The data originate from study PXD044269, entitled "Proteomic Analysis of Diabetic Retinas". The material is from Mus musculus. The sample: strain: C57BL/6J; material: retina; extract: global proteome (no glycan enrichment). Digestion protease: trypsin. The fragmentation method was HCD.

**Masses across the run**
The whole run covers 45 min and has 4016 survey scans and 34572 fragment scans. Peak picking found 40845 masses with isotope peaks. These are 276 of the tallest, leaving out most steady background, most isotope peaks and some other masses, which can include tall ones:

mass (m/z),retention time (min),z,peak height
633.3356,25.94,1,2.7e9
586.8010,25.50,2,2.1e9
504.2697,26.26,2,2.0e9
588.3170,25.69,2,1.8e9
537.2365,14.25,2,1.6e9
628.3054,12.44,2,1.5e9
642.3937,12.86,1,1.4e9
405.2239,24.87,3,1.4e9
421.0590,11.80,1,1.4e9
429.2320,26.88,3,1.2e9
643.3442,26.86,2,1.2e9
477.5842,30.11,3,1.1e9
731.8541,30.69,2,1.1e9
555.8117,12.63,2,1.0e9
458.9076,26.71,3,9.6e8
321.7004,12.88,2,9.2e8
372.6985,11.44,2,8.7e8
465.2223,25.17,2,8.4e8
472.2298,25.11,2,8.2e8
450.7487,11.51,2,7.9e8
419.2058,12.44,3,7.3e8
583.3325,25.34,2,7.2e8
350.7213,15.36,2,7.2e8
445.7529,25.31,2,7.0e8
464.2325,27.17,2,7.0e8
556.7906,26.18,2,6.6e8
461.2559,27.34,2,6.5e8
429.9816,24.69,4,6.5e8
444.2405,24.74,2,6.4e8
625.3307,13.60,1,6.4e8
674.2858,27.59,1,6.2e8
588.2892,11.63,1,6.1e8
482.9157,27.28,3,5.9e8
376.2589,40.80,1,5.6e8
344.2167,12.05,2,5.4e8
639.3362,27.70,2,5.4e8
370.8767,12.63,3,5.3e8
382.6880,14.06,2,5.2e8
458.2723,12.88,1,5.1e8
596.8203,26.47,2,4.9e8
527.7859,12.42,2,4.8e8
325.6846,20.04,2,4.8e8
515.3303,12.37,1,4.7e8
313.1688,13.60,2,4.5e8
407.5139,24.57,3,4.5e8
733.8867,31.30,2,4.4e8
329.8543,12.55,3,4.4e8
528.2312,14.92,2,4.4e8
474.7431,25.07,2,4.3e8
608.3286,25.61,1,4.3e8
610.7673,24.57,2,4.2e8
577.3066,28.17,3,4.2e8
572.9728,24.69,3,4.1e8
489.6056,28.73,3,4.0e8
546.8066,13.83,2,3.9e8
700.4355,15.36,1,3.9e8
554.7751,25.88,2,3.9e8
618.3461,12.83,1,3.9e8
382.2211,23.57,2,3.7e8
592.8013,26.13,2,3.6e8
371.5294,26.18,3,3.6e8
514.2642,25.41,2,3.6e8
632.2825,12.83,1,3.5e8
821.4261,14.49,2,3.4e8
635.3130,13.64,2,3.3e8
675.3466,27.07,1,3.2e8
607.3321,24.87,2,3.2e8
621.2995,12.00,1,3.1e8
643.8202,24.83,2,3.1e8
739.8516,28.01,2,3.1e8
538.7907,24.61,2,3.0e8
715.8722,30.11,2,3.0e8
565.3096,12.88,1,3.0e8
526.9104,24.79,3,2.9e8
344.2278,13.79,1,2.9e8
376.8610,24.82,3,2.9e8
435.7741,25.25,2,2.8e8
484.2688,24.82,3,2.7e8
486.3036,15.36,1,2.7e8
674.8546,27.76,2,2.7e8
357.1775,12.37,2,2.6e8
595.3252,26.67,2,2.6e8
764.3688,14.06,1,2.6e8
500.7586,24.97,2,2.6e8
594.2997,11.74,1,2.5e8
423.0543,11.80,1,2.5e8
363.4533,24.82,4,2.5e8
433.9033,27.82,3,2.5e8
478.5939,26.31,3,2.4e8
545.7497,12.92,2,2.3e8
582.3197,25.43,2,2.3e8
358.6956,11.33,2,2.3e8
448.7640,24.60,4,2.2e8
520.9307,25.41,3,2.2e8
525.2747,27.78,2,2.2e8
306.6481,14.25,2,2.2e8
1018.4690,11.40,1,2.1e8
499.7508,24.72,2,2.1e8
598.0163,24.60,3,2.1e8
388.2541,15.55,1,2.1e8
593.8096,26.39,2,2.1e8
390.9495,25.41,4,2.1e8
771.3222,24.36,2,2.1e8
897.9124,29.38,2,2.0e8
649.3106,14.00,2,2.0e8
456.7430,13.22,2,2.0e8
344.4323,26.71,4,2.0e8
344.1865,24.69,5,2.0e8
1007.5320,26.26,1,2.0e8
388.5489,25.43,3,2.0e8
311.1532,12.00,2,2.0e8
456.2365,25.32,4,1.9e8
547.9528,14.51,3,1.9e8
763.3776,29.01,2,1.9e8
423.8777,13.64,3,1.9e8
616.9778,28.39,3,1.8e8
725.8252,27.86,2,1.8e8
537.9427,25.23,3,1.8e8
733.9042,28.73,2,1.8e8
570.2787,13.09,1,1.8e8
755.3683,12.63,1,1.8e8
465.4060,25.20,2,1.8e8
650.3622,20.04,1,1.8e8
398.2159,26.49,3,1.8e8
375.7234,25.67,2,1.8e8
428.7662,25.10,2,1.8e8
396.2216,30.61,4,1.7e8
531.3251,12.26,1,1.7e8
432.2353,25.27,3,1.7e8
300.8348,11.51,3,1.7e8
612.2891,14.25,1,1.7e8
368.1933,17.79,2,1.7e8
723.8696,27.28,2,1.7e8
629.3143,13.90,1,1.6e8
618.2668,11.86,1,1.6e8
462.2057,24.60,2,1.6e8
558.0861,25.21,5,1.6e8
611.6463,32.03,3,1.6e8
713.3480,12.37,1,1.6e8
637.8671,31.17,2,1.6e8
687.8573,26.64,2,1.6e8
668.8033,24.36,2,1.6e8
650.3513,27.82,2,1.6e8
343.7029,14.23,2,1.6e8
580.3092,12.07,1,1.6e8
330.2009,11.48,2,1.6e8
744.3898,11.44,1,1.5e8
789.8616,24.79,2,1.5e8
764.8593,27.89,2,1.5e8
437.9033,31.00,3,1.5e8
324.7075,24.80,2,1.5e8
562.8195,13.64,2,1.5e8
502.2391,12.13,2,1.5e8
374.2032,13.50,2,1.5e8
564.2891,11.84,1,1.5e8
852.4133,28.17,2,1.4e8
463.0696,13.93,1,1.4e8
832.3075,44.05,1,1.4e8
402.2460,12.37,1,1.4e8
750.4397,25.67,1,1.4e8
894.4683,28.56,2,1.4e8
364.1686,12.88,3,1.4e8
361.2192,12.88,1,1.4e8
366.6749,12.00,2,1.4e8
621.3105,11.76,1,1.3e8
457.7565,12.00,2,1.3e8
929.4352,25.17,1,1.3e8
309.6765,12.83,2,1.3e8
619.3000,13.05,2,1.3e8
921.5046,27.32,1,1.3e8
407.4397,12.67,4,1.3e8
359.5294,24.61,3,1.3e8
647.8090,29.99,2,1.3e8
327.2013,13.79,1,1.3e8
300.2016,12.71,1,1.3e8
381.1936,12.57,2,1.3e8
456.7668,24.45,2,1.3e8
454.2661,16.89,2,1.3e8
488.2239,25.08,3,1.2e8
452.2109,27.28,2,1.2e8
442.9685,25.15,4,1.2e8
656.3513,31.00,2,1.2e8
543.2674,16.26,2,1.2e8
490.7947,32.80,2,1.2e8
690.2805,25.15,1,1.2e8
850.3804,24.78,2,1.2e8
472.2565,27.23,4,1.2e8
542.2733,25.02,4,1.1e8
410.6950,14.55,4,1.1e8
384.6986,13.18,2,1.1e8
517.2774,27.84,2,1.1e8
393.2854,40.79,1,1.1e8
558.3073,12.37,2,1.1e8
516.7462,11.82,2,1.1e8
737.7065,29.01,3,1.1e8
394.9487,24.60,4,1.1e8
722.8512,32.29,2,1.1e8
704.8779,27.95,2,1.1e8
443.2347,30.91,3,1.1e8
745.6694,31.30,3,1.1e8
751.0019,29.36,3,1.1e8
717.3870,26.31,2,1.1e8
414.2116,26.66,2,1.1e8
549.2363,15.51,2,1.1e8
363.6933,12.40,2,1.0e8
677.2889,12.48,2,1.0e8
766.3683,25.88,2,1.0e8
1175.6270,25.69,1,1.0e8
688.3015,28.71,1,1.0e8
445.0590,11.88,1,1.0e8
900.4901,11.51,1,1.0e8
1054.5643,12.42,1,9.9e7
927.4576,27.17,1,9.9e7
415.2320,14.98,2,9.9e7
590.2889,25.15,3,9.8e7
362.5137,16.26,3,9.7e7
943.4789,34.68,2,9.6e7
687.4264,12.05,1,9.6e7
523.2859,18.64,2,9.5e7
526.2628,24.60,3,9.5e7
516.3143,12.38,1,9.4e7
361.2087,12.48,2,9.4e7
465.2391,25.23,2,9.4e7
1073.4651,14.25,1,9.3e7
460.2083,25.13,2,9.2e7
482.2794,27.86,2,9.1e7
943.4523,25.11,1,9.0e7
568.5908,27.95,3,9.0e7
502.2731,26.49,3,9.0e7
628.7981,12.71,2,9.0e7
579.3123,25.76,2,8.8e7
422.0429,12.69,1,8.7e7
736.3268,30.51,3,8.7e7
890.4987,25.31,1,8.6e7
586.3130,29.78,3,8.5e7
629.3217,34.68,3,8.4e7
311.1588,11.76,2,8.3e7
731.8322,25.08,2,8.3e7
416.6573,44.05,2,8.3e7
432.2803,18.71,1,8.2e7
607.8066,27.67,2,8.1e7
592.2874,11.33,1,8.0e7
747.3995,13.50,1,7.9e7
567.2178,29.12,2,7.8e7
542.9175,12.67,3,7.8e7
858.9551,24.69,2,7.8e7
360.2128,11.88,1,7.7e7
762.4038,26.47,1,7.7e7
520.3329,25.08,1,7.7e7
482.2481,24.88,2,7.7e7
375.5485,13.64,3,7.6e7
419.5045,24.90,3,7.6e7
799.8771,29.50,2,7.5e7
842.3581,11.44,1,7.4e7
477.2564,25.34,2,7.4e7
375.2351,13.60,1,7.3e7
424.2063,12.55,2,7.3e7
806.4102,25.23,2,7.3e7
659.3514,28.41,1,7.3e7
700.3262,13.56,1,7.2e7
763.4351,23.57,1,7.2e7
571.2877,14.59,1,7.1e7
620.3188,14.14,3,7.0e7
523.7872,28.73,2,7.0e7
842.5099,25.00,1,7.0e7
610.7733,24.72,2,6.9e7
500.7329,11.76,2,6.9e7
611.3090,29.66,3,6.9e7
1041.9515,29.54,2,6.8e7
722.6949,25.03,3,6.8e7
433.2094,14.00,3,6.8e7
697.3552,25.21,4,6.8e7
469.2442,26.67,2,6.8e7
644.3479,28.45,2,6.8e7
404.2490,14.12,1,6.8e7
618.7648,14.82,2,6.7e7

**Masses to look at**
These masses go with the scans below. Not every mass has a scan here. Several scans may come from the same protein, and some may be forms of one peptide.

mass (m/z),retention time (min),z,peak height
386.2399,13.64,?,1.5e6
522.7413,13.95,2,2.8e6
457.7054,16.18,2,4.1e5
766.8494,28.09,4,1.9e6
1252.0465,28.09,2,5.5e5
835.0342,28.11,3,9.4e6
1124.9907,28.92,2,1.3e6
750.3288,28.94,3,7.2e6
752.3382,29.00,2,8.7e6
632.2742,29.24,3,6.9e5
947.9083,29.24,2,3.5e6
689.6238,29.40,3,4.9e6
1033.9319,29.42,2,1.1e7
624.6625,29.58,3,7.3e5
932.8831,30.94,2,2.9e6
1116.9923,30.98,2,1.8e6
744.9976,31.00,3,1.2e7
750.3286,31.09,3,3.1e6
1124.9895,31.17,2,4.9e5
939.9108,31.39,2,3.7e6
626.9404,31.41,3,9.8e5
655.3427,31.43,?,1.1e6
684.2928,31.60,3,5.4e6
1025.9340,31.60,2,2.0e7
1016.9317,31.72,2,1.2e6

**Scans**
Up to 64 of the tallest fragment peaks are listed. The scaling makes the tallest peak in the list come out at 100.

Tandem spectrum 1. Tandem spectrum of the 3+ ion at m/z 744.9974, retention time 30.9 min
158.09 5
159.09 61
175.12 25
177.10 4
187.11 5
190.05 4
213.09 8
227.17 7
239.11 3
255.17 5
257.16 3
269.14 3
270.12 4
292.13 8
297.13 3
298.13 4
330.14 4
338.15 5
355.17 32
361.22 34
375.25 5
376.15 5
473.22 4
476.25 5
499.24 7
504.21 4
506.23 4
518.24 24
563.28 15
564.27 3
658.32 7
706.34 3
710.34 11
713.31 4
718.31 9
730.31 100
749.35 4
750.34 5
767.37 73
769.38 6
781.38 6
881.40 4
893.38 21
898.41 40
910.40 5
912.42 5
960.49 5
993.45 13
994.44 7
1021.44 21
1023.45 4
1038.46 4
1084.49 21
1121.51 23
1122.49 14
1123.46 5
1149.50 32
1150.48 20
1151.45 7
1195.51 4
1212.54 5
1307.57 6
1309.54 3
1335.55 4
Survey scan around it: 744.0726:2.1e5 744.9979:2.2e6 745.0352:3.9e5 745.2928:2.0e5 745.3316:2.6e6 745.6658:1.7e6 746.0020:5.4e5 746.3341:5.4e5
Match: (+26)-RGDYPDYQQWMGFSDSVR (prob. 85%)
Protein: Gamma-crystallin D (Crygd, P04342) (or a close relative)
Annotation: 175.12 y1 | 361.22 y3 | 476.25 y4 | 563.28 y5 | 710.34 y6 | 767.37 y7 | 898.41 y8 | 1084.49 y9 | 1212.54 y10 | 355.17 b3 | 518.24 b4 | 730.31 b6 | 893.38 b7 | 1021.44 b8 | 1149.50 b9 | 158.09 y1-NH3 | 257.16 y2-NH3 | 749.35 y7-H2O | 750.34 y7-NH3 | 1195.51 y10-NH3 | 338.15 b3-NH3 | 993.45 a8 | 1121.51 a9 | 187.11 int. SV | 213.09 int. PD | 292.13 int. YQ | 504.21 int. PDYQ | 159.09 immonium W

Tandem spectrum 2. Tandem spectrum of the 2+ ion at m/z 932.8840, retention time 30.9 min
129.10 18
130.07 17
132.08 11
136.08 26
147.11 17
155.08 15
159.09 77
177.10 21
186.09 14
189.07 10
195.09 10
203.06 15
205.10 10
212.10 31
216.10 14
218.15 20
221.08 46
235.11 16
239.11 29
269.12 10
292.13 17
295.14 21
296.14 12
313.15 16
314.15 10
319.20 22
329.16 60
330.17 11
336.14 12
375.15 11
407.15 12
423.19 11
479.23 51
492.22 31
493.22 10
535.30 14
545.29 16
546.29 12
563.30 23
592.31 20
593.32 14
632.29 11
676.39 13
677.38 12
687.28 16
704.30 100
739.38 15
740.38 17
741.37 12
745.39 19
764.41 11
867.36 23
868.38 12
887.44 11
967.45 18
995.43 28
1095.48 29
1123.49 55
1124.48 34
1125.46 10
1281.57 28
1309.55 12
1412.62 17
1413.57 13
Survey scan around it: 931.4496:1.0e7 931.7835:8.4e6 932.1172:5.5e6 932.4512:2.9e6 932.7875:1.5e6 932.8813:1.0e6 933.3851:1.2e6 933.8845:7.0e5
Match: RGDYPDYQQWMGFSD (prob. 99%)
Protein: Gamma-crystallin D (Crygd, P04342) (or a close relative)
Annotation: 221.08 y2 | 329.16 b3 | 492.22 b4 | 704.30 b6 | 867.36 b7 | 995.43 b8 | 1123.49 b9 | 1309.55 b10 | 203.06 y2-H2O | 407.15 y4-H2O | 687.28 b6-NH3 | 1095.48 a9 | 1281.57 a10 | 292.13 int. GFS | 336.14 int. MGF | 136.08 immonium Y | 159.09 immonium W

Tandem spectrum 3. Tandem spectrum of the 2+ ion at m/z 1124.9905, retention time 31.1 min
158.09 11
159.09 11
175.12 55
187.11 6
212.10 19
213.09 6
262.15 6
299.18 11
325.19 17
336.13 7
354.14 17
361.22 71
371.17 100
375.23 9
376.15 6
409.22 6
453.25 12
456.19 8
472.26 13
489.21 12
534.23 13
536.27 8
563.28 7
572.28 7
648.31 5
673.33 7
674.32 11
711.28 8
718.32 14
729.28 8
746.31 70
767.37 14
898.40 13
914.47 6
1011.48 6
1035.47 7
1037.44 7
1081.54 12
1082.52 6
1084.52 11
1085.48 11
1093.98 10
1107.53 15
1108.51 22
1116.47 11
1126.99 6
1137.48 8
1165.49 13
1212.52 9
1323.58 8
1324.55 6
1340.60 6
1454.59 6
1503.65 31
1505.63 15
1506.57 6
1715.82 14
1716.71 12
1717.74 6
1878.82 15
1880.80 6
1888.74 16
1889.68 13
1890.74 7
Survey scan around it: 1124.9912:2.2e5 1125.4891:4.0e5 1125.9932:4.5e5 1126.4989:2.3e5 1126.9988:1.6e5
Against scan 1, the neutral mass is about 16.00 Da heavier. Shared peaks include that scan's y1, y3, y5, y7, y8 and y10. Moved by the same mass: that scan's b3 to 371.17, b4 to 534.23, b6 to 746.31, b8 to 1037.44, b9 to 1165.49.
Match: (ac)-RGDYPDYQQWMGFSDSVR (prob. 85%)
Protein: Gamma-crystallin D (Crygd, P04342) (or a close relative)
Annotation: 175.12 y1 | 361.22 y3 | 563.28 y5 | 767.37 y7 | 898.40 y8 | 1212.52 y10 | 1340.60 y11 | 1503.65 y12 | 1878.82 y15 | 371.17 b3 | 534.23 b4 | 746.31 b6 | 1037.44 b8 | 1165.49 b9 | 1888.74 b15 | 158.09 y1-NH3 | 1323.58 y11-NH3 | 354.14 b3-NH3 | 729.28 b6-NH3 | 1116.47 prec-NH3++ | 187.11 int. SV | 213.09 int. PD | 376.15 int. DYP | 159.09 immonium W

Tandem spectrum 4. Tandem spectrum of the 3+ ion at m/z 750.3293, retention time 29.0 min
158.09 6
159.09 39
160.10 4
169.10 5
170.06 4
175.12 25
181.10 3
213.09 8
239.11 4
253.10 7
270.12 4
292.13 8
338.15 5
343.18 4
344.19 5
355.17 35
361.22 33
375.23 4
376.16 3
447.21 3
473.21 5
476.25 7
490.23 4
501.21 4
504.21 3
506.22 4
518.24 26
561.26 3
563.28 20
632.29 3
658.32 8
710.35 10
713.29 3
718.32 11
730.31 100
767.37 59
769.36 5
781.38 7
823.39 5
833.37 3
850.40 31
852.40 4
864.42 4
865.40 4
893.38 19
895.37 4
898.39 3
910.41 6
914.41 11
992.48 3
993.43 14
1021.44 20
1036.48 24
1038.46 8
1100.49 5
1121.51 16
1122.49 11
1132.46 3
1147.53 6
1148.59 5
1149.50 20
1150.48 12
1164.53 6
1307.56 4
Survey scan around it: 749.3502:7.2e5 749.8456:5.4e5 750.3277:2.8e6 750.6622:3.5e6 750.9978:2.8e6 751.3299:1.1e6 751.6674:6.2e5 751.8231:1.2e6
Against scan 1, this peptide measures about 16.00 Da heavier. Shared peaks include that scan's b8, b9, y1, y3, y4, y5, y6 and y7. Moved by the same mass: scan 1's y8 to 914.41, y9 to 1100.49.
Match: (+26)-RGDYPDYQQWM(ox)GFSDSVR (prob. 90%)
Protein: Gamma-crystallin D (Crygd, P04342) (or a close relative)
Annotation: 175.12 y1 | 361.22 y3 | 476.25 y4 | 563.28 y5 | 710.35 y6 | 767.37 y7 | 914.41 y8 | 1100.49 y9 | 355.17 b3 | 518.24 b4 | 730.31 b6 | 893.38 b7 | 1021.44 b8 | 1149.50 b9 | 158.09 y1-NH3 | 344.19 y3-NH3 | 850.40 y8-CH4SO | 1036.48 y9-CH4SO | 338.15 b3-NH3 | 501.21 b4-NH3 | 713.29 b6-NH3 | 1132.46 b9-NH3 | 1121.51 a9 | 213.09 int. PD | 292.13 int. YQ | 504.21 int. PDYQ | 159.09 immonium W | 160.10 immonium W 13C

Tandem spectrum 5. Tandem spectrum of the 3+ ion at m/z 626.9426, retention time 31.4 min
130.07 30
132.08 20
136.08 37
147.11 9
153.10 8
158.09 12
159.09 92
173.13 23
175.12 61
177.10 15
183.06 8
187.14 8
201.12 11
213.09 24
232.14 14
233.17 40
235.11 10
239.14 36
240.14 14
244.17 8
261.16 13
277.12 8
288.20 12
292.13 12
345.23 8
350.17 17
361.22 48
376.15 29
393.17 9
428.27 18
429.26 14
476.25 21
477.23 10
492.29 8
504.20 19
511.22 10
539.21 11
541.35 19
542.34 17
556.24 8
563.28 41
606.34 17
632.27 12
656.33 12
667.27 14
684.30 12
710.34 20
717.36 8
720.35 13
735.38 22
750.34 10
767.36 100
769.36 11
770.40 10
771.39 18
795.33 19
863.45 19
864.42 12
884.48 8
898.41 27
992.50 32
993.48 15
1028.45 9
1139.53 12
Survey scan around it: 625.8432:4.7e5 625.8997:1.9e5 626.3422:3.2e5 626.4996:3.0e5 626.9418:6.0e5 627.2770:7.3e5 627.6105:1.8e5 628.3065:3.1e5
Against scan 1, the neutral mass is about 354.16 Da lighter. Recurring here: that scan's y1, y3, y4, y5, y6, y7 and y8. Moved by the same mass: that scan's b6 to 376.15 (b3 here), b7 to 539.21 (b4 here), b8 to 667.27 (b5 here), b9 to 795.33 (b6 here).
Match: YPDYQQWMGFSDSVR (prob. 99%)
Protein: Gamma-crystallin D (Crygd, P04342) (or a close relative)
Annotation: 175.12 y1 | 361.22 y3 | 476.25 y4 | 563.28 y5 | 710.34 y6 | 767.36 y7 | 898.41 y8 | 376.15 b3 | 539.21 b4 | 667.27 b5 | 795.33 b6 | 158.09 y1-NH3 | 750.34 y7-NH3 | 511.22 a4 | 213.09 int. PD | 504.20 int. PDYQ | 632.27 int. PDYQQ | 136.08 immonium Y | 159.09 immonium W

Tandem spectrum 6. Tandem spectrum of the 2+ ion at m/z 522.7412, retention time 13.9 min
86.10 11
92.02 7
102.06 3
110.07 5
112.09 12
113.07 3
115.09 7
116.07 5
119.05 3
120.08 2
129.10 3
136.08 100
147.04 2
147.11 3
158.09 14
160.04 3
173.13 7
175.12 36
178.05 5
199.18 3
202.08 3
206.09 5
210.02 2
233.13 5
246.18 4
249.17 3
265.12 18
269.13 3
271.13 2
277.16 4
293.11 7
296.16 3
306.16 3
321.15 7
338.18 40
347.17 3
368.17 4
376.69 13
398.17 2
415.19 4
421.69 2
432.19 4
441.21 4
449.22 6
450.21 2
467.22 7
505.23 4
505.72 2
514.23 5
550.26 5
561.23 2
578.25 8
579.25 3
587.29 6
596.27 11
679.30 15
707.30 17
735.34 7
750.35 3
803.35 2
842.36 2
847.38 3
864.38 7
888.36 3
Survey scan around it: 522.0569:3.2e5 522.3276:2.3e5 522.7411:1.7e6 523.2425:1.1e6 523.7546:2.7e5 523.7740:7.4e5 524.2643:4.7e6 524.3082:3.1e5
Match: YEREEYR (prob. 99%)
Protein: Gamma-crystallin D (Crygd, P04342)
Annotation: 175.12 y1 | 338.18 y2 | 467.22 y3 | 596.27 y4 | 376.69 y5++ | 441.21 y6++ | 293.11 b2 | 449.22 b3 | 578.25 b4 | 707.30 b5 | 158.09 y1-NH3 | 321.15 y2-NH3 | 579.25 y4-NH3 | 735.34 y5-NH3 | 368.17 y5-NH3++ | 864.38 y6-NH3 | 432.19 b3-NH3 | 561.23 b4-NH3 | 265.12 a2 | 679.30 a5 | 514.23 prec-NH3++ | 415.19 int. ERE | 102.06 immonium E | 112.09 immonium R-NH3 | 136.08 immonium Y

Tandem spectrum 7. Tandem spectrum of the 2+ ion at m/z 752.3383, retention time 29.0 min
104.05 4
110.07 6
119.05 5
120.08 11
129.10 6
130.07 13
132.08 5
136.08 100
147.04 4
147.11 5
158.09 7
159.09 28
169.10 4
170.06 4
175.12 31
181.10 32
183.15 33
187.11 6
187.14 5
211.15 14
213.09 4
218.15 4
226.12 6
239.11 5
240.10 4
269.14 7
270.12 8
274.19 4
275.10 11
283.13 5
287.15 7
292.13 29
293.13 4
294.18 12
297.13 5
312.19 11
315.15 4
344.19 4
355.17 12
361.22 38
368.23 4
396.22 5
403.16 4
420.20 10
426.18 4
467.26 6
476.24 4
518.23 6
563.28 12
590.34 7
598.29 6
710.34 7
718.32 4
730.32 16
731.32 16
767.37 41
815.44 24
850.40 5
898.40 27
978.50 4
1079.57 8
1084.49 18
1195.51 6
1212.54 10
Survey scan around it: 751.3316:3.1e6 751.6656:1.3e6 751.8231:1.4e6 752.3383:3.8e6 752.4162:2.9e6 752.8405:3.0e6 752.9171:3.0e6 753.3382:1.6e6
Relative to scan 5, the neutral mass is about 375.14 Da lighter. Shared peaks include that scan's y1, y3, y4, y5, y6, y7 and y8. Moved by the same mass: scan 5's b5 to 292.13 (b2 here).
Match: YQQWMGFSDSVR (prob. 99%)
Protein: Gamma-crystallin D (Crygd, P04342) (or a close relative)
Annotation: 175.12 y1 | 274.19 y2 | 361.22 y3 | 476.24 y4 | 563.28 y5 | 710.34 y6 | 767.37 y7 | 898.40 y8 | 1084.49 y9 | 1212.54 y10 | 292.13 b2 | 158.09 y1-NH3 | 344.19 y3-NH3 | 1195.51 y10-NH3 | 275.10 b2-NH3 | 403.16 b3-NH3 | 169.10 int. SV-H2O | 187.11 int. SV | 287.15 int. QW-CO | 315.15 int. QW | 104.05 immonium M | 120.08 immonium F | 136.08 immonium Y | 159.09 immonium W

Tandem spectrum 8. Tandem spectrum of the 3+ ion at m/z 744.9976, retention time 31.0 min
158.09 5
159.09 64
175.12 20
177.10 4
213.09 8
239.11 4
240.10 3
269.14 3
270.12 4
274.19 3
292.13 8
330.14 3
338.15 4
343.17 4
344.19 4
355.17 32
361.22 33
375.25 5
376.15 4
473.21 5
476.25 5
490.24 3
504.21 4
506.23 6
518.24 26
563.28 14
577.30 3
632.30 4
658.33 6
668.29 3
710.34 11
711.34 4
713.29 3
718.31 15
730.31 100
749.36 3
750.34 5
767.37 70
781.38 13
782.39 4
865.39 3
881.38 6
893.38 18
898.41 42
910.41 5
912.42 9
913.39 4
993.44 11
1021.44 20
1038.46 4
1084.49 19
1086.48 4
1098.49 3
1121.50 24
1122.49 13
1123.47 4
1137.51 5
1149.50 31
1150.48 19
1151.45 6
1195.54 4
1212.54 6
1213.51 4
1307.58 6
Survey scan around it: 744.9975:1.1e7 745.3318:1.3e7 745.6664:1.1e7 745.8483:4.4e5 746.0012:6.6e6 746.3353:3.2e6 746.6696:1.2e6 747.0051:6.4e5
Same precursor as scan 1 and at about the same time. The peaks in common include that scan's y1, y3, y5, y6, y7, y8, y9 and y10.
Match: (+26)-RGDYPDYQQWMGFSDSVR (prob. 85%)
Protein: Gamma-crystallin D (Crygd, P04342) (or a close relative)
Annotation: 175.12 y1 | 274.19 y2 | 361.22 y3 | 563.28 y5 | 710.34 y6 | 767.37 y7 | 898.41 y8 | 1084.49 y9 | 1212.54 y10 | 355.17 b3 | 518.24 b4 | 730.31 b6 | 893.38 b7 | 1021.44 b8 | 1149.50 b9 | 668.29 b10++ | 158.09 y1-NH3 | 344.19 y3-NH3 | 749.36 y7-H2O | 750.34 y7-NH3 | 881.38 y8-NH3 | 338.15 b3-NH3 | 713.29 b6-NH3 | 865.39 a7 | 993.44 a8 | 1121.50 a9 | 213.09 int. PD | 292.13 int. YQ | 376.15 int. DYP | 504.21 int. PDYQ | 159.09 immonium W

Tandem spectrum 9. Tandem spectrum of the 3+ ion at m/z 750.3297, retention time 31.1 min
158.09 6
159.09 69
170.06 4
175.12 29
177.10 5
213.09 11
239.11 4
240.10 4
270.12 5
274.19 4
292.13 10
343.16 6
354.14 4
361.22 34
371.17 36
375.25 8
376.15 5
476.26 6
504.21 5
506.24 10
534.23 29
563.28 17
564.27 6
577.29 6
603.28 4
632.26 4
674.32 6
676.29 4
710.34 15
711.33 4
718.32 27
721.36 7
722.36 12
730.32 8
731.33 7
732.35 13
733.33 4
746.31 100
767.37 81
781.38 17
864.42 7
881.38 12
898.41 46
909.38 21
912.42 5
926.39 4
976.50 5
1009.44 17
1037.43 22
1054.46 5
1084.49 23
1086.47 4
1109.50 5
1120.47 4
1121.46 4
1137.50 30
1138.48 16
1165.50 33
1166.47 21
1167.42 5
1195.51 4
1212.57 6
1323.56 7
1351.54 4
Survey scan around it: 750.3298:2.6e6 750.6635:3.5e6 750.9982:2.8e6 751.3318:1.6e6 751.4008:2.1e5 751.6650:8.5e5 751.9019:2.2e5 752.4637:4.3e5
Same neutral mass as scan 3, in a different charge state and at about the same time. The peaks in common include that scan's b6, b8, b9, y1, y3, y5, y7 and y8.
Match: (ac)-RGDYPDYQQWMGFSDSVR (prob. 85%)
Protein: Gamma-crystallin D (Crygd, P04342) (or a close relative)
Annotation: 175.12 y1 | 274.19 y2 | 361.22 y3 | 476.26 y4 | 563.28 y5 | 710.34 y6 | 767.37 y7 | 898.41 y8 | 1084.49 y9 | 1212.57 y10 | 371.17 b3 | 534.23 b4 | 746.31 b6 | 909.38 b7 | 1037.43 b8 | 1165.50 b9 | 676.29 b10++ | 158.09 y1-NH3 | 881.38 y8-NH3 | 1195.51 y10-NH3 | 1323.56 y11-NH3 | 239.11 b2-NH3 | 354.14 b3-NH3 | 506.24 a4 | 718.32 a6 | 1009.44 a8 | 1137.50 a9 | 213.09 int. PD | 292.13 int. YQ | 504.21 int. PDYQ | 632.26 int. PDYQQ | 159.09 immonium W

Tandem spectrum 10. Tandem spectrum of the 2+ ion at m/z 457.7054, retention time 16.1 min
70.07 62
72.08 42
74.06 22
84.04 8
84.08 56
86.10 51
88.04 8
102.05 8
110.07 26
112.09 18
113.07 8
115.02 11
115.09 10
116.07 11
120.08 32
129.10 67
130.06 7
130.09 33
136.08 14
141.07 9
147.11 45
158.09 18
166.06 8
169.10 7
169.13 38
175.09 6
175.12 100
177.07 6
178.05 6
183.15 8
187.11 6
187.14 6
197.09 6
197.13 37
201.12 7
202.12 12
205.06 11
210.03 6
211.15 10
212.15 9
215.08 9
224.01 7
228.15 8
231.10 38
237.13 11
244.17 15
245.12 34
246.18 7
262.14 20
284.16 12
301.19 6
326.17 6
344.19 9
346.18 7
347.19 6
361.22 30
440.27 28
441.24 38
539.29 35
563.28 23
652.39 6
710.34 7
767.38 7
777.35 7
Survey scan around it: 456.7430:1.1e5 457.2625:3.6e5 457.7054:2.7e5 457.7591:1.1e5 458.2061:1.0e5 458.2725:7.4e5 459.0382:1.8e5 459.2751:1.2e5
Relative to scan 7, the neutral mass is about 589.27 Da lighter. The peaks in common include that scan's y1, y3, y5, y6 and y7.
Match: M(ox)GFSDSVR (prob. 99%)
Protein: Gamma-crystallin D (Crygd, P04342) (or a close relative)
Annotation: 175.12 y1 | 361.22 y3 | 563.28 y5 | 710.34 y6 | 767.38 y7 | 205.06 b2 | 158.09 y1-NH3 | 344.19 y3-NH3 | 141.07 b2-CH4SO | 177.07 a2 | 72.08 immonium V | 88.04 immonium D | 112.09 immonium R-NH3 | 120.08 immonium F

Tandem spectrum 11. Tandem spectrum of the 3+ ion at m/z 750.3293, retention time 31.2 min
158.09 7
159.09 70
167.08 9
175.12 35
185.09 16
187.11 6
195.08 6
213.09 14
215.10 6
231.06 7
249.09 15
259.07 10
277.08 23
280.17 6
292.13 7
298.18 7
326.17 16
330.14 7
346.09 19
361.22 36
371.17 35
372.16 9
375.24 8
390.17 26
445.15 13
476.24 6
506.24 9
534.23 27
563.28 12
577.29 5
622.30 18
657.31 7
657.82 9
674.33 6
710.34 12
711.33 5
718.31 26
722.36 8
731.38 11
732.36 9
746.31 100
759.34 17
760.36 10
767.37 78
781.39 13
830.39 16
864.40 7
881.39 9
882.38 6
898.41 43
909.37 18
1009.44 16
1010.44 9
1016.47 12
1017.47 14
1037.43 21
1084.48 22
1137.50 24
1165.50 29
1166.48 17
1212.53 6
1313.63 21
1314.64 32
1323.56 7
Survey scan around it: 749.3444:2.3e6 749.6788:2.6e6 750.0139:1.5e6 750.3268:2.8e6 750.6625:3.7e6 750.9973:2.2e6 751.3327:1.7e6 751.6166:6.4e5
The same neutral mass as scan 3, in a different charge state and at about the same time. The peaks in common include that scan's b8, b9, y1, y3, y5, y7, y8 and y10.
Match: (ac)-RGDYPDYQQWMGFSDSVR (prob. 80%)
Protein: Gamma-crystallin D (Crygd, P04342) (or a close relative), if the peptide is right
Annotation: 175.12 y1 | 361.22 y3 | 476.24 y4 | 563.28 y5 | 710.34 y6 | 767.37 y7 | 898.41 y8 | 1084.48 y9 | 1212.53 y10 | 371.17 b3 | 534.23 b4 | 746.31 b6 | 909.37 b7 | 1037.43 b8 | 1165.50 b9 | 158.09 y1-NH3 | 881.39 y8-NH3 | 1323.56 y11-NH3 | 506.24 a4 | 718.31 a6 | 185.09 int. PD-CO | 187.11 int. SV | 213.09 int. PD | 292.13 int. YQ | 159.09 immonium W

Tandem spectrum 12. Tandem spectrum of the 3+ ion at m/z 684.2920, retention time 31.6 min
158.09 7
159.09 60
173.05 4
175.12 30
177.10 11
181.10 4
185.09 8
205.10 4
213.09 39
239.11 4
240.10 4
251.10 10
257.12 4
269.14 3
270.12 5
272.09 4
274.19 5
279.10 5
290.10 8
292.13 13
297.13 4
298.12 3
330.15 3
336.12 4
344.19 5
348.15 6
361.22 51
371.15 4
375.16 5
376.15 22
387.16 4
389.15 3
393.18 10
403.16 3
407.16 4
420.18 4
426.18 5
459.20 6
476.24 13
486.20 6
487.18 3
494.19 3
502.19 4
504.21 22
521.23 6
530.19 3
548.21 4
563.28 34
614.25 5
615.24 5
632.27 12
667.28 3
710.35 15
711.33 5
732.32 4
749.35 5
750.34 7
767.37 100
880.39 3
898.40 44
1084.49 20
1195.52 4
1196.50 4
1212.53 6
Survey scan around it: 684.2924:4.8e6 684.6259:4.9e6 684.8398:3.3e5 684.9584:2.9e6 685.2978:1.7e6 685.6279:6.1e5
Against scan 5, the neutral mass is about 172.05 Da heavier. The peaks in common include scan 5's y1, y3, y4, y5, y6, y7 and y8.
Match: GDYPDYQQWMGFSDSVR (prob. 99%)
Protein: Gamma-crystallin D (Crygd, P04342) (or a close relative)
Annotation: 175.12 y1 | 274.19 y2 | 361.22 y3 | 476.24 y4 | 563.28 y5 | 710.35 y6 | 767.37 y7 | 898.40 y8 | 1084.49 y9 | 173.05 b2 | 158.09 y1-NH3 | 344.19 y3-NH3 | 749.35 y7-H2O | 750.34 y7-NH3 | 880.39 y8-H2O | 1195.52 y10-NH3 | 530.19 b5-H2O | 177.10 int. GF-CO | 185.09 int. PD-CO | 205.10 int. GF | 213.09 int. PD | 251.10 int. DY-CO | 279.10 int. DY | 292.13 int. YQ | 376.15 int. DYP | 407.16 int. DYQ | 504.21 int. PDYQ | 632.27 int. PDYQQ | 159.09 immonium W

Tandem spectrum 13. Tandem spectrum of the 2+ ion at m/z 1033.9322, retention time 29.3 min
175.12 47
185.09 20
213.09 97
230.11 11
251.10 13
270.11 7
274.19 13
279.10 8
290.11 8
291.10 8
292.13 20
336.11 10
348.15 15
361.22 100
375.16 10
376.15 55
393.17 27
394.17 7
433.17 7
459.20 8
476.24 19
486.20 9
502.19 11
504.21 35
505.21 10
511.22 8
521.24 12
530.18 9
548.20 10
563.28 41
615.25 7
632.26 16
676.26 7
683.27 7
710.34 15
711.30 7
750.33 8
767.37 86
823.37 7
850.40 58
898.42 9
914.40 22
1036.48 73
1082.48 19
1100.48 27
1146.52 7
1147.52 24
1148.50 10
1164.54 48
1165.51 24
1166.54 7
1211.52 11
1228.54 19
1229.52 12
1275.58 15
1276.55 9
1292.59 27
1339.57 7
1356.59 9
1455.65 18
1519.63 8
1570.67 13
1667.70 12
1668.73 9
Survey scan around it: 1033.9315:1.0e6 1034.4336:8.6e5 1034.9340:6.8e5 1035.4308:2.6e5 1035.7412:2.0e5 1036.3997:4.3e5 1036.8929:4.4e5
Relative to scan 12, the neutral mass is about 16.00 Da heavier. The peaks in common include that scan's y1, y2, y3, y4, y5, y6 and y7. Shifted by that mass: that scan's y8 to 914.40, y9 to 1100.48.
Match: GDYPDYQQWM(ox)GFSDSVR (prob. 99%)
Protein: Gamma-crystallin D (Crygd, P04342) (or a close relative)
Annotation: 175.12 y1 | 274.19 y2 | 361.22 y3 | 476.24 y4 | 563.28 y5 | 710.34 y6 | 767.37 y7 | 914.40 y8 | 1100.48 y9 | 1228.54 y10 | 1356.59 y11 | 336.11 b3 | 433.17 b4 | 548.20 b5 | 750.33 y7-NH3 | 850.40 y8-CH4SO | 1036.48 y9-CH4SO | 1082.48 y9-H2O | 1164.54 y10-CH4SO | 1211.52 y10-NH3 | 1292.59 y11-CH4SO | 1339.57 y11-NH3 | 530.18 b5-H2O | 292.13 int. GFS | 376.15 int. DYP | 504.21 int. PDYQ | 632.26 int. PDYQQ

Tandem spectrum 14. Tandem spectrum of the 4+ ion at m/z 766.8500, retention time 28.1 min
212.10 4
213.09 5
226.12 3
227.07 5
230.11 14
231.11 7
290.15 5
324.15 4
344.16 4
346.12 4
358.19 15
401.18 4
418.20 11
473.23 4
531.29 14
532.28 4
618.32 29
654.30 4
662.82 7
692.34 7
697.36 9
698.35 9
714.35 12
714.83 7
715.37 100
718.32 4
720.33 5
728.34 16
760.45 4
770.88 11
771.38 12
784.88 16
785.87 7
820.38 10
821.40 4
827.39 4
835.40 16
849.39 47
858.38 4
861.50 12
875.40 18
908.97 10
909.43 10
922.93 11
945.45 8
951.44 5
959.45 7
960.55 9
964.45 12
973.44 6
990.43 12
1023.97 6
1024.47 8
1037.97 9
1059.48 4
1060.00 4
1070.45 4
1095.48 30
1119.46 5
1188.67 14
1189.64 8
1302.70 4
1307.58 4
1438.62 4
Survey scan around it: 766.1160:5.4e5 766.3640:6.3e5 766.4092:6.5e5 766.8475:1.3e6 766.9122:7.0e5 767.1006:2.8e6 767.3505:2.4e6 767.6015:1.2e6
Match: LYEREEYRGQMIEFTEDC(cam)PSLQDR (prob. 99%)
Protein: Gamma-crystallin D (Crygd, P04342)
Annotation: 290.15 y2 | 418.20 y3 | 531.29 y4 | 618.32 y5 | 715.37 y6 | 358.19 y6++ | 875.40 y7 | 990.43 y8 | 1119.46 y9 | 820.38 b6 | 662.82 b10++ | 728.34 b11++ | 784.88 b12++ | 849.39 b13++ | 922.93 b14++ | 973.44 b15++ | 1037.97 b16++ | 1095.48 b17++ | 401.18 y3-NH3 | 697.36 y6-H2O | 698.35 y6-NH3 | 858.38 y7-NH3 | 1307.58 b10-NH3 | 654.30 b10-NH3++ | 1438.62 b11-NH3 | 964.45 b15-H2O++ | 473.23 int. RGQM
Further peaks fit a co-eluting peptide: TQNPMVTGTSVLGVK, 2+, precursor 766.41. Ions: 230.11 b2 | 344.16 b3 | 760.45 y8 | 861.50 y9 | 1302.70 y13

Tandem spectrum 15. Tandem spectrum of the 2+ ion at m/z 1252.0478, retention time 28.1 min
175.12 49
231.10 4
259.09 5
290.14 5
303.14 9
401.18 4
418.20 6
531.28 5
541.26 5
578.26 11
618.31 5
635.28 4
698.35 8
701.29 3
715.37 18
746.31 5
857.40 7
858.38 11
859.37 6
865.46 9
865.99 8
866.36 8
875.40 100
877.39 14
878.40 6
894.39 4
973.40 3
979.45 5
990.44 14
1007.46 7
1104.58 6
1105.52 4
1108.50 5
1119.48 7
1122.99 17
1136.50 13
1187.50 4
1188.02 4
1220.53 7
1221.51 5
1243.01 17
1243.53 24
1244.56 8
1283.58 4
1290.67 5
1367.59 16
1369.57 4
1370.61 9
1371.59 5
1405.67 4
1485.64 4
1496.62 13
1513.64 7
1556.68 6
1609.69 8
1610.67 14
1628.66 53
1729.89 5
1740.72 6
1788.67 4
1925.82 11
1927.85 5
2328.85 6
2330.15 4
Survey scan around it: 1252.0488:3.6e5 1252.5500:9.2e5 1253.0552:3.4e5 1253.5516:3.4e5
Against scan 14, this peptide measures about 561.29 Da lighter. Shared peaks include scan 14's y2, y3, y4, y5, y6, y7, y8 and y9. Moved by the same mass: that scan's b6 to 259.09 (b2 here).
Match: EEYRGQMIEFTEDC(cam)PSLQDR (prob. 99%)
Protein: Gamma-crystallin D (Crygd, P04342)
Annotation: 175.12 y1 | 290.14 y2 | 418.20 y3 | 531.28 y4 | 618.31 y5 | 715.37 y6 | 875.40 y7 | 990.44 y8 | 1119.48 y9 | 1220.53 y10 | 1367.59 y11 | 1496.62 y12 | 1609.69 y13 | 1925.82 y16 | 1122.99 y18++ | 259.09 b2 | 578.26 b4 | 635.28 b5 | 894.39 b7 | 1007.46 b8 | 1136.50 b9 | 1283.58 b10 | 1513.64 b12 | 1628.66 b13 | 401.18 y3-NH3 | 698.35 y6-NH3 | 857.40 y7-H2O | 858.38 y7-NH3 | 973.40 y8-NH3 | 746.31 b6-NH3 | 1610.67 b13-H2O | 231.10 a2 | 1243.53 prec-NH3++ | 541.26 int. PSLQD

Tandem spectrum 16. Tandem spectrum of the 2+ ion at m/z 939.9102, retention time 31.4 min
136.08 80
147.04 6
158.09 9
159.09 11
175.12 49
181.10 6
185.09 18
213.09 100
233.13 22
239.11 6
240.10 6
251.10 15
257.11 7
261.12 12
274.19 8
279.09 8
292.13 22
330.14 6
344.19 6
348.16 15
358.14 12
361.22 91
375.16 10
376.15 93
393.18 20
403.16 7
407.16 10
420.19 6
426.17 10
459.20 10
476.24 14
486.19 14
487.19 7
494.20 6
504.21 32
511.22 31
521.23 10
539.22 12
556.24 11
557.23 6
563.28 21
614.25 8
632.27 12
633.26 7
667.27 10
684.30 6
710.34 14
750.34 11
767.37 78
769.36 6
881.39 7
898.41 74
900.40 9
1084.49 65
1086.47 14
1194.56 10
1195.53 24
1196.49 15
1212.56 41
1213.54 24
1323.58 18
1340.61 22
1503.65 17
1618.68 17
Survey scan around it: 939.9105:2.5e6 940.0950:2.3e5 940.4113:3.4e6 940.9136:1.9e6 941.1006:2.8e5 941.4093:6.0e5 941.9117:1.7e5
Same neutral mass as scan 5, at another charge and at about the same time. Shared peaks include scan 5's b4, b5, y1, y3, y5, y6, y7 and y8.
Match: YPDYQQWMGFSDSVR (prob. 99%)
Protein: Gamma-crystallin D (Crygd, P04342) (or a close relative)
Annotation: 175.12 y1 | 274.19 y2 | 361.22 y3 | 563.28 y5 | 710.34 y6 | 767.37 y7 | 898.41 y8 | 1084.49 y9 | 1212.56 y10 | 1340.61 y11 | 1503.65 y12 | 1618.68 y13 | 261.12 b2 | 376.15 b3 | 539.22 b4 | 667.27 b5 | 158.09 y1-NH3 | 344.19 y3-NH3 | 750.34 y7-NH3 | 881.39 y8-NH3 | 1195.53 y10-NH3 | 1323.58 y11-NH3 | 358.14 b3-H2O | 233.13 a2 | 348.16 a3 | 511.22 a4 | 185.09 int. PD-CO | 213.09 int. PD | 251.10 int. DY-CO | 279.09 int. DY | 292.13 int. YQ | 407.16 int. DYQ | 420.19 int. YQQ | 504.21 int. PDYQ | 632.27 int. PDYQQ | 136.08 immonium Y | 159.09 immonium W

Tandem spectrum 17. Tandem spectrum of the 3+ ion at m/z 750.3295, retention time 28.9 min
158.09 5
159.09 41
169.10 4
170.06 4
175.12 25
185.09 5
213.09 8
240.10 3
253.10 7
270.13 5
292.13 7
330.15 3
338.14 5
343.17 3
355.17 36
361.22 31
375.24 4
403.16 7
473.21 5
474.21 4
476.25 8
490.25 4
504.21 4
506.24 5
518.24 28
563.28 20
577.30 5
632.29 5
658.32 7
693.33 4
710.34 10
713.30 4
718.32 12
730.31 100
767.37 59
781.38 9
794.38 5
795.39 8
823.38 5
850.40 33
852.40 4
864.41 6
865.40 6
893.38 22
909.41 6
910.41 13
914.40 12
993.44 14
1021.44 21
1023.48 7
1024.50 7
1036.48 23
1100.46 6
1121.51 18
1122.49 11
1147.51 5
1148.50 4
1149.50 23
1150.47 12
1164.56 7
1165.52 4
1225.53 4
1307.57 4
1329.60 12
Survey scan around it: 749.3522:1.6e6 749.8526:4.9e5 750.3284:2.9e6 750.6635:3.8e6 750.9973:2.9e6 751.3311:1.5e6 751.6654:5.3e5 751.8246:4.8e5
The same precursor as scan 4 and at about the same time. Recurring here: scan 4's b9, y1, y3, y4, y5, y6, y7 and y8.
Match: (+26)-RGDYPDYQQWM(ox)GFSDSVR (prob. 90%)
Protein: Gamma-crystallin D (Crygd, P04342) (or a close relative)
Annotation: 175.12 y1 | 361.22 y3 | 476.25 y4 | 563.28 y5 | 710.34 y6 | 767.37 y7 | 914.40 y8 | 355.17 b3 | 518.24 b4 | 730.31 b6 | 893.38 b7 | 1021.44 b8 | 1149.50 b9 | 158.09 y1-NH3 | 693.33 y6-NH3 | 850.40 y8-CH4SO | 1036.48 y9-CH4SO | 338.14 b3-NH3 | 713.30 b6-NH3 | 993.44 a8 | 1121.51 a9 | 185.09 int. PD-CO | 213.09 int. PD | 292.13 int. YQ | 504.21 int. PDYQ | 159.09 immonium W

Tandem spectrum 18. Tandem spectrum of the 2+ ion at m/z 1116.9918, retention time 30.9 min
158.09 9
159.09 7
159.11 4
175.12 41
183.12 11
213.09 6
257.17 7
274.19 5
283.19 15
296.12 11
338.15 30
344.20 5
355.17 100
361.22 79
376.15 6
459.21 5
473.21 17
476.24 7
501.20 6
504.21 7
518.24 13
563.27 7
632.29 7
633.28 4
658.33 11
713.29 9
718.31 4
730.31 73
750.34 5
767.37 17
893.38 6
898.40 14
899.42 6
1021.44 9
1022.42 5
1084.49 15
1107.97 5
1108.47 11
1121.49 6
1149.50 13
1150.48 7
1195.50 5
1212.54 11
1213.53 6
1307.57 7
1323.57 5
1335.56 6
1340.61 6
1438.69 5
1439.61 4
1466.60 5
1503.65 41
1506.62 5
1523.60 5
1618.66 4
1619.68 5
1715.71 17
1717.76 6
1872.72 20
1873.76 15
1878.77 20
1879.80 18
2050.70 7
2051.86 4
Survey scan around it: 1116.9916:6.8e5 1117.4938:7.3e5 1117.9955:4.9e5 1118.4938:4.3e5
The same neutral mass as scan 1, in a different charge state and at about the same time. Shared peaks include scan 1's y1, y3, y4, y5, y7, y8, y9 and y10.
Match: (+26)-RGDYPDYQQWMGFSDSVR (prob. 90%)
Protein: Gamma-crystallin D (Crygd, P04342) (or a close relative)
Annotation: 175.12 y1 | 274.19 y2 | 361.22 y3 | 476.24 y4 | 563.27 y5 | 767.37 y7 | 898.40 y8 | 1084.49 y9 | 1212.54 y10 | 1340.61 y11 | 1503.65 y12 | 183.12 b1 | 355.17 b3 | 518.24 b4 | 730.31 b6 | 893.38 b7 | 1021.44 b8 | 1149.50 b9 | 1335.56 b10 | 1466.60 b11 | 158.09 y1-NH3 | 344.20 y3-NH3 | 750.34 y7-NH3 | 1195.50 y10-NH3 | 1323.57 y11-NH3 | 338.15 b3-NH3 | 501.20 b4-NH3 | 713.29 b6-NH3 | 1506.62 b12-NH3 | 1121.49 a9 | 1307.57 a10 | 1107.97 prec-H2O++ | 1108.47 prec-NH3++ | 213.09 int. PD | 376.15 int. DYP | 504.21 int. PDYQ

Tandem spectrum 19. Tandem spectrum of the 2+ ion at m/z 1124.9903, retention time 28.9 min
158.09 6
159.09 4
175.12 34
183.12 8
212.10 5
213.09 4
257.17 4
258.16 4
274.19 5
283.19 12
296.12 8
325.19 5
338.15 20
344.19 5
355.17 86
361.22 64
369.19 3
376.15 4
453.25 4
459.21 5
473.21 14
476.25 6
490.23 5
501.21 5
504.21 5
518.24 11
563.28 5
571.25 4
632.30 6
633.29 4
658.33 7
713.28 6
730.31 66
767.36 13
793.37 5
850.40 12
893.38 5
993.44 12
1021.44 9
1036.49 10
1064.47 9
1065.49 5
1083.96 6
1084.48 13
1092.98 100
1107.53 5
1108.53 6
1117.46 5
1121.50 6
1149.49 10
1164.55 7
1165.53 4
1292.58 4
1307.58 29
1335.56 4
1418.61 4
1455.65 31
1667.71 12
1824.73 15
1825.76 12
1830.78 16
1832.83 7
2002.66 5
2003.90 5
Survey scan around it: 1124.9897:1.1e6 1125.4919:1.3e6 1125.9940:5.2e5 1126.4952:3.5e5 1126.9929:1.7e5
Same neutral mass as scan 4, in a different charge state and at about the same time. Recurring here: that scan's b7, b8, b9, y1, y3, y4, y5 and y7.
Match: (+26)-RGDYPDYQQWM(ox)GFSDSVR (prob. 85%)
Protein: Gamma-crystallin D (Crygd, P04342) (or a close relative)
Annotation: 175.12 y1 | 274.19 y2 | 361.22 y3 | 476.25 y4 | 563.28 y5 | 767.36 y7 | 183.12 b1 | 355.17 b3 | 518.24 b4 | 730.31 b6 | 893.38 b7 | 1021.44 b8 | 1149.49 b9 | 1335.56 b10 | 158.09 y1-NH3 | 344.19 y3-NH3 | 850.40 y8-CH4SO | 1036.49 y9-CH4SO | 338.15 b3-NH3 | 501.21 b4-NH3 | 1418.61 b11-CH4SO | 993.44 a8 | 1121.50 a9 | 1307.58 a10 | 213.09 int. PD | 376.15 int. DYP | 504.21 int. PDYQ | 159.09 immonium W

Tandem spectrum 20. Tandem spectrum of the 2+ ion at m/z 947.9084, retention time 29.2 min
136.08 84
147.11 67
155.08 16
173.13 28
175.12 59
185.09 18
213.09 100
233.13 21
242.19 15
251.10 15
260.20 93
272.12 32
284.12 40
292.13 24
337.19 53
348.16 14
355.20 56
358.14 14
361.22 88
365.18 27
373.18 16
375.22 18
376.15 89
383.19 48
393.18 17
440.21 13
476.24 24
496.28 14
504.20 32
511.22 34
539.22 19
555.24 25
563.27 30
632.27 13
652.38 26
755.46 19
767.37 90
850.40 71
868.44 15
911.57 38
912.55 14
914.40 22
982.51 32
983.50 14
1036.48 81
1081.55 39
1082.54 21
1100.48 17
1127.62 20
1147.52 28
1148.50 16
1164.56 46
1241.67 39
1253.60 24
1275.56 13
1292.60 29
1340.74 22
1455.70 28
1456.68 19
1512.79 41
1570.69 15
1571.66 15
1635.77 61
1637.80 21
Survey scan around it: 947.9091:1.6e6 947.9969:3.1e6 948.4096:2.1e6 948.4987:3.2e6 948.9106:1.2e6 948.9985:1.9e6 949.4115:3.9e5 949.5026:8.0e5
Against scan 5, this peptide measures about 16.00 Da heavier. Shared peaks include that scan's b3, b4, y1, y3, y5 and y7. Shifted by that mass: scan 5's y8 to 914.40.
Match: YPDYQQWM(ox)GFSDSVR (prob. 99%)
Protein: Gamma-crystallin D (Crygd, P04342) (or a close relative)
Annotation: 175.12 y1 | 361.22 y3 | 563.27 y5 | 767.37 y7 | 914.40 y8 | 1100.48 y9 | 376.15 b3 | 539.22 b4 | 850.40 y8-CH4SO | 1036.48 y9-CH4SO | 1292.60 y11-CH4SO | 1570.69 y13-CH4SO | 358.14 b3-H2O | 233.13 a2 | 348.16 a3 | 511.22 a4 | 504.20 int. PDYQ | 632.27 int. PDYQQ | 136.08 immonium Y

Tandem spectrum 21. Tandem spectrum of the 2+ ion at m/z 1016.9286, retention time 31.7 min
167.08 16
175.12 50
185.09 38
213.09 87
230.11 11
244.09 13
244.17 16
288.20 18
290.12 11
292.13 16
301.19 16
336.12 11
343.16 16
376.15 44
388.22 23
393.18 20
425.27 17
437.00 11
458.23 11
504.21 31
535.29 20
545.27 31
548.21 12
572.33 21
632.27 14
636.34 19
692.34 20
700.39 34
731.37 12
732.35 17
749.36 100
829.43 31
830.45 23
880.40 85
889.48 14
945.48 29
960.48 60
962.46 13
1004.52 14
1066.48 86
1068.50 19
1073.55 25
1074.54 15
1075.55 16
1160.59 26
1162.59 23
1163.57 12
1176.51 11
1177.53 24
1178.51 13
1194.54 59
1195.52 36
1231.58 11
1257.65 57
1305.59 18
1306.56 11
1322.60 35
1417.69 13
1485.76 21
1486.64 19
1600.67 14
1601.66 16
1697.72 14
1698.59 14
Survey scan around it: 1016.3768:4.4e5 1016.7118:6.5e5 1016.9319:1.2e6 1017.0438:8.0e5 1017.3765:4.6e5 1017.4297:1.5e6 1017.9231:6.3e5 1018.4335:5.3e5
Relative to scan 12, the neutral mass is about 18.01 Da lighter. Recurring here: that scan's y1. Moved by the same mass: scan 12's y4 to 458.23, y5 to 545.27, y6 to 692.34, y7 to 749.36, y8 to 880.40.
Match: GDYPDYQQWMGFSD(-h2o)SVR (prob. 60%); or GDYPDYQQWMGFSDS(-h2o)VR (prob. 20%)
Positional isomers that this scan does not fully resolve.
Protein: Gamma-crystallin D (Crygd, P04342) (or a close relative)
Annotation (top candidate): 175.12 y1 | 458.23 y4 | 545.27 y5 | 692.34 y6 | 749.36 y7 | 880.40 y8 | 1066.48 y9 | 1194.54 y10 | 1322.60 y11 | 1600.67 y13 | 1697.72 y14 | 336.12 b3 | 1176.51 y10-H2O | 1177.53 y10-NH3 | 1305.59 y11-NH3 | 292.13 int. GFS | 376.15 int. DYP | 504.21 int. PDYQ

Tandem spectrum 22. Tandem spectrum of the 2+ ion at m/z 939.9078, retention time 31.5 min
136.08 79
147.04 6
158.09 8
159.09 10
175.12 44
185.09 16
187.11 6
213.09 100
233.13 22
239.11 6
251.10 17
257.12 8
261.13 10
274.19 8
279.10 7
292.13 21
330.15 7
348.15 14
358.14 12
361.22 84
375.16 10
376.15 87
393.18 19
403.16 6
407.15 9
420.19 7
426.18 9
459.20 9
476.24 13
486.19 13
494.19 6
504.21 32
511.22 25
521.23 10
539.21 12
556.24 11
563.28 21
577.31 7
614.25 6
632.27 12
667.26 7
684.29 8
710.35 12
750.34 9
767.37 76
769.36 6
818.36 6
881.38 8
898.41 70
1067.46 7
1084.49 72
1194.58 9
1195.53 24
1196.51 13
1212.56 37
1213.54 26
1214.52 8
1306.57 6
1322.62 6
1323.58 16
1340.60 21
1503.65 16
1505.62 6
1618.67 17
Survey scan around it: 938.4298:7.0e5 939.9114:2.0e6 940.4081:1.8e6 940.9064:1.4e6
The same precursor as scan 16 and at about the same time. Recurring here: scan 16's y3, y5, y6, y7, y8, y9, y10 and y11.
Match: YPDYQQWMGFSDSVR (prob. 99%)
Protein: Gamma-crystallin D (Crygd, P04342) (or a close relative)
Annotation: 175.12 y1 | 274.19 y2 | 361.22 y3 | 563.28 y5 | 710.35 y6 | 767.37 y7 | 898.41 y8 | 1084.49 y9 | 1212.56 y10 | 1340.60 y11 | 261.13 b2 | 376.15 b3 | 539.21 b4 | 158.09 y1-NH3 | 750.34 y7-NH3 | 881.38 y8-NH3 | 1067.46 y9-NH3 | 1195.53 y10-NH3 | 1323.58 y11-NH3 | 358.14 b3-H2O | 233.13 a2 | 348.15 a3 | 511.22 a4 | 185.09 int. PD-CO | 213.09 int. PD | 251.10 int. DY-CO | 279.10 int. DY | 292.13 int. YQ | 407.15 int. DYQ | 420.19 int. YQQ | 504.21 int. PDYQ | 632.27 int. PDYQQ | 136.08 immonium Y | 159.09 immonium W

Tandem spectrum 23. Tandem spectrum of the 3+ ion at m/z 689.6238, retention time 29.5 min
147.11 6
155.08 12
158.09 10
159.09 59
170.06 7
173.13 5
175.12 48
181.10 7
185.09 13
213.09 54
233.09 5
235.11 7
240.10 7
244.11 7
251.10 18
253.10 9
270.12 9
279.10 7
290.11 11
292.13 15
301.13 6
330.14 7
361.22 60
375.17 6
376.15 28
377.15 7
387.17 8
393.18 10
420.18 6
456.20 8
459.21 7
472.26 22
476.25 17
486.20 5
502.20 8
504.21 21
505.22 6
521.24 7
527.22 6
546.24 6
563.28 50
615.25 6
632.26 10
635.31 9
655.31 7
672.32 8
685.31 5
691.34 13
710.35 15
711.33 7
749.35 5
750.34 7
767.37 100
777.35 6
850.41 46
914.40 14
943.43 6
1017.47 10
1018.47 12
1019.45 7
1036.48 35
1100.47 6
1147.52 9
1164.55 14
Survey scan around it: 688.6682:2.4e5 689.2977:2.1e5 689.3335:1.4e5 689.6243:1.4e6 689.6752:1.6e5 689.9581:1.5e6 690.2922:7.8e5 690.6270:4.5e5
The same neutral mass as scan 13, in a different charge state and at about the same time. Shared peaks include scan 13's y1, y3, y4, y5, y6, y7, y8 and y9.
Match: GDYPDYQQWM(ox)GFSDSVR (prob. 99%)
Protein: Gamma-crystallin D (Crygd, P04342) (or a close relative)
Annotation: 175.12 y1 | 361.22 y3 | 476.25 y4 | 563.28 y5 | 710.35 y6 | 767.37 y7 | 914.40 y8 | 1100.47 y9 | 158.09 y1-NH3 | 546.24 y5-NH3 | 749.35 y7-H2O | 750.34 y7-NH3 | 850.41 y8-CH4SO | 1036.48 y9-CH4SO | 185.09 int. PD-CO | 213.09 int. PD | 251.10 int. DY-CO | 279.10 int. DY | 292.13 int. YQ | 376.15 int. DYP | 504.21 int. PDYQ | 632.26 int. PDYQQ | 159.09 immonium W

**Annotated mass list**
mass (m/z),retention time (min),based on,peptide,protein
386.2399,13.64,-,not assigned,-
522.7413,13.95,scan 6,YEREEYR,Crygd
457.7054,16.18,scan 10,M(ox)GFSDSVR,Crygd (or a close relative)
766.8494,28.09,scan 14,LYEREEYRGQMIEFTEDC(cam)PSLQDR,Crygd
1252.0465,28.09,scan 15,EEYRGQMIEFTEDC(cam)PSLQDR,Crygd
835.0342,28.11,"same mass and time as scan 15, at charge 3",EEYRGQMIEFTEDC(cam)PSLQDR,Crygd
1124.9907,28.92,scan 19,(+26)-RGDYPDYQQWM(ox)GFSDSVR,Crygd (or a close relative)
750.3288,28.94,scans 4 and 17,(+26)-RGDYPDYQQWM(ox)GFSDSVR,Crygd (or a close relative)
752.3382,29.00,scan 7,YQQWMGFSDSVR,Crygd (or a close relative)
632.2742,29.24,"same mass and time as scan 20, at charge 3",YPDYQQWM(ox)GFSDSVR,Crygd (or a close relative)
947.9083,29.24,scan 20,YPDYQQWM(ox)GFSDSVR,Crygd (or a close relative)
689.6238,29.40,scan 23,GDYPDYQQWM(ox)GFSDSVR,Crygd (or a close relative)
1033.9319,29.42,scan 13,GDYPDYQQWM(ox)GFSDSVR,Crygd (or a close relative)
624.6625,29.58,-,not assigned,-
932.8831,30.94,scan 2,RGDYPDYQQWMGFSD,Crygd (or a close relative)
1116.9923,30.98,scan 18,(+26)-RGDYPDYQQWMGFSDSVR,Crygd (or a close relative)
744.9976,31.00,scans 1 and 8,(+26)-RGDYPDYQQWMGFSDSVR,Crygd (or a close relative)
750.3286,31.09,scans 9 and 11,(ac)-RGDYPDYQQWMGFSDSVR,Crygd (or a close relative)
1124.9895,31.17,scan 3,(ac)-RGDYPDYQQWMGFSDSVR,Crygd (or a close relative)
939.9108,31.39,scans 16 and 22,YPDYQQWMGFSDSVR,Crygd (or a close relative)
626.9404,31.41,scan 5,YPDYQQWMGFSDSVR,Crygd (or a close relative)
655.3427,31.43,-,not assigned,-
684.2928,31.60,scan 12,GDYPDYQQWMGFSDSVR,Crygd (or a close relative)
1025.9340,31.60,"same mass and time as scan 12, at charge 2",GDYPDYQQWMGFSDSVR,Crygd (or a close relative)
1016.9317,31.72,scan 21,GDYPDYQQWMGFSD(-h2o)SVR (site uncertain),Crygd (or a close relative)

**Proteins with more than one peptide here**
- Scans 1, 2, 3, 4, 5, 6, 7, 8, 9, 10, 12, 13, 14, 15, 16, 17, 18, 19, 20, 21, 22 and 23: 9 peptides of Gamma-crystallin D (Crygd, P04342). These scans cover residues 60-77 and 92-115 of its 174 residues. 6 of the peptides could also come from a close relative. Scan 11 may belong here too.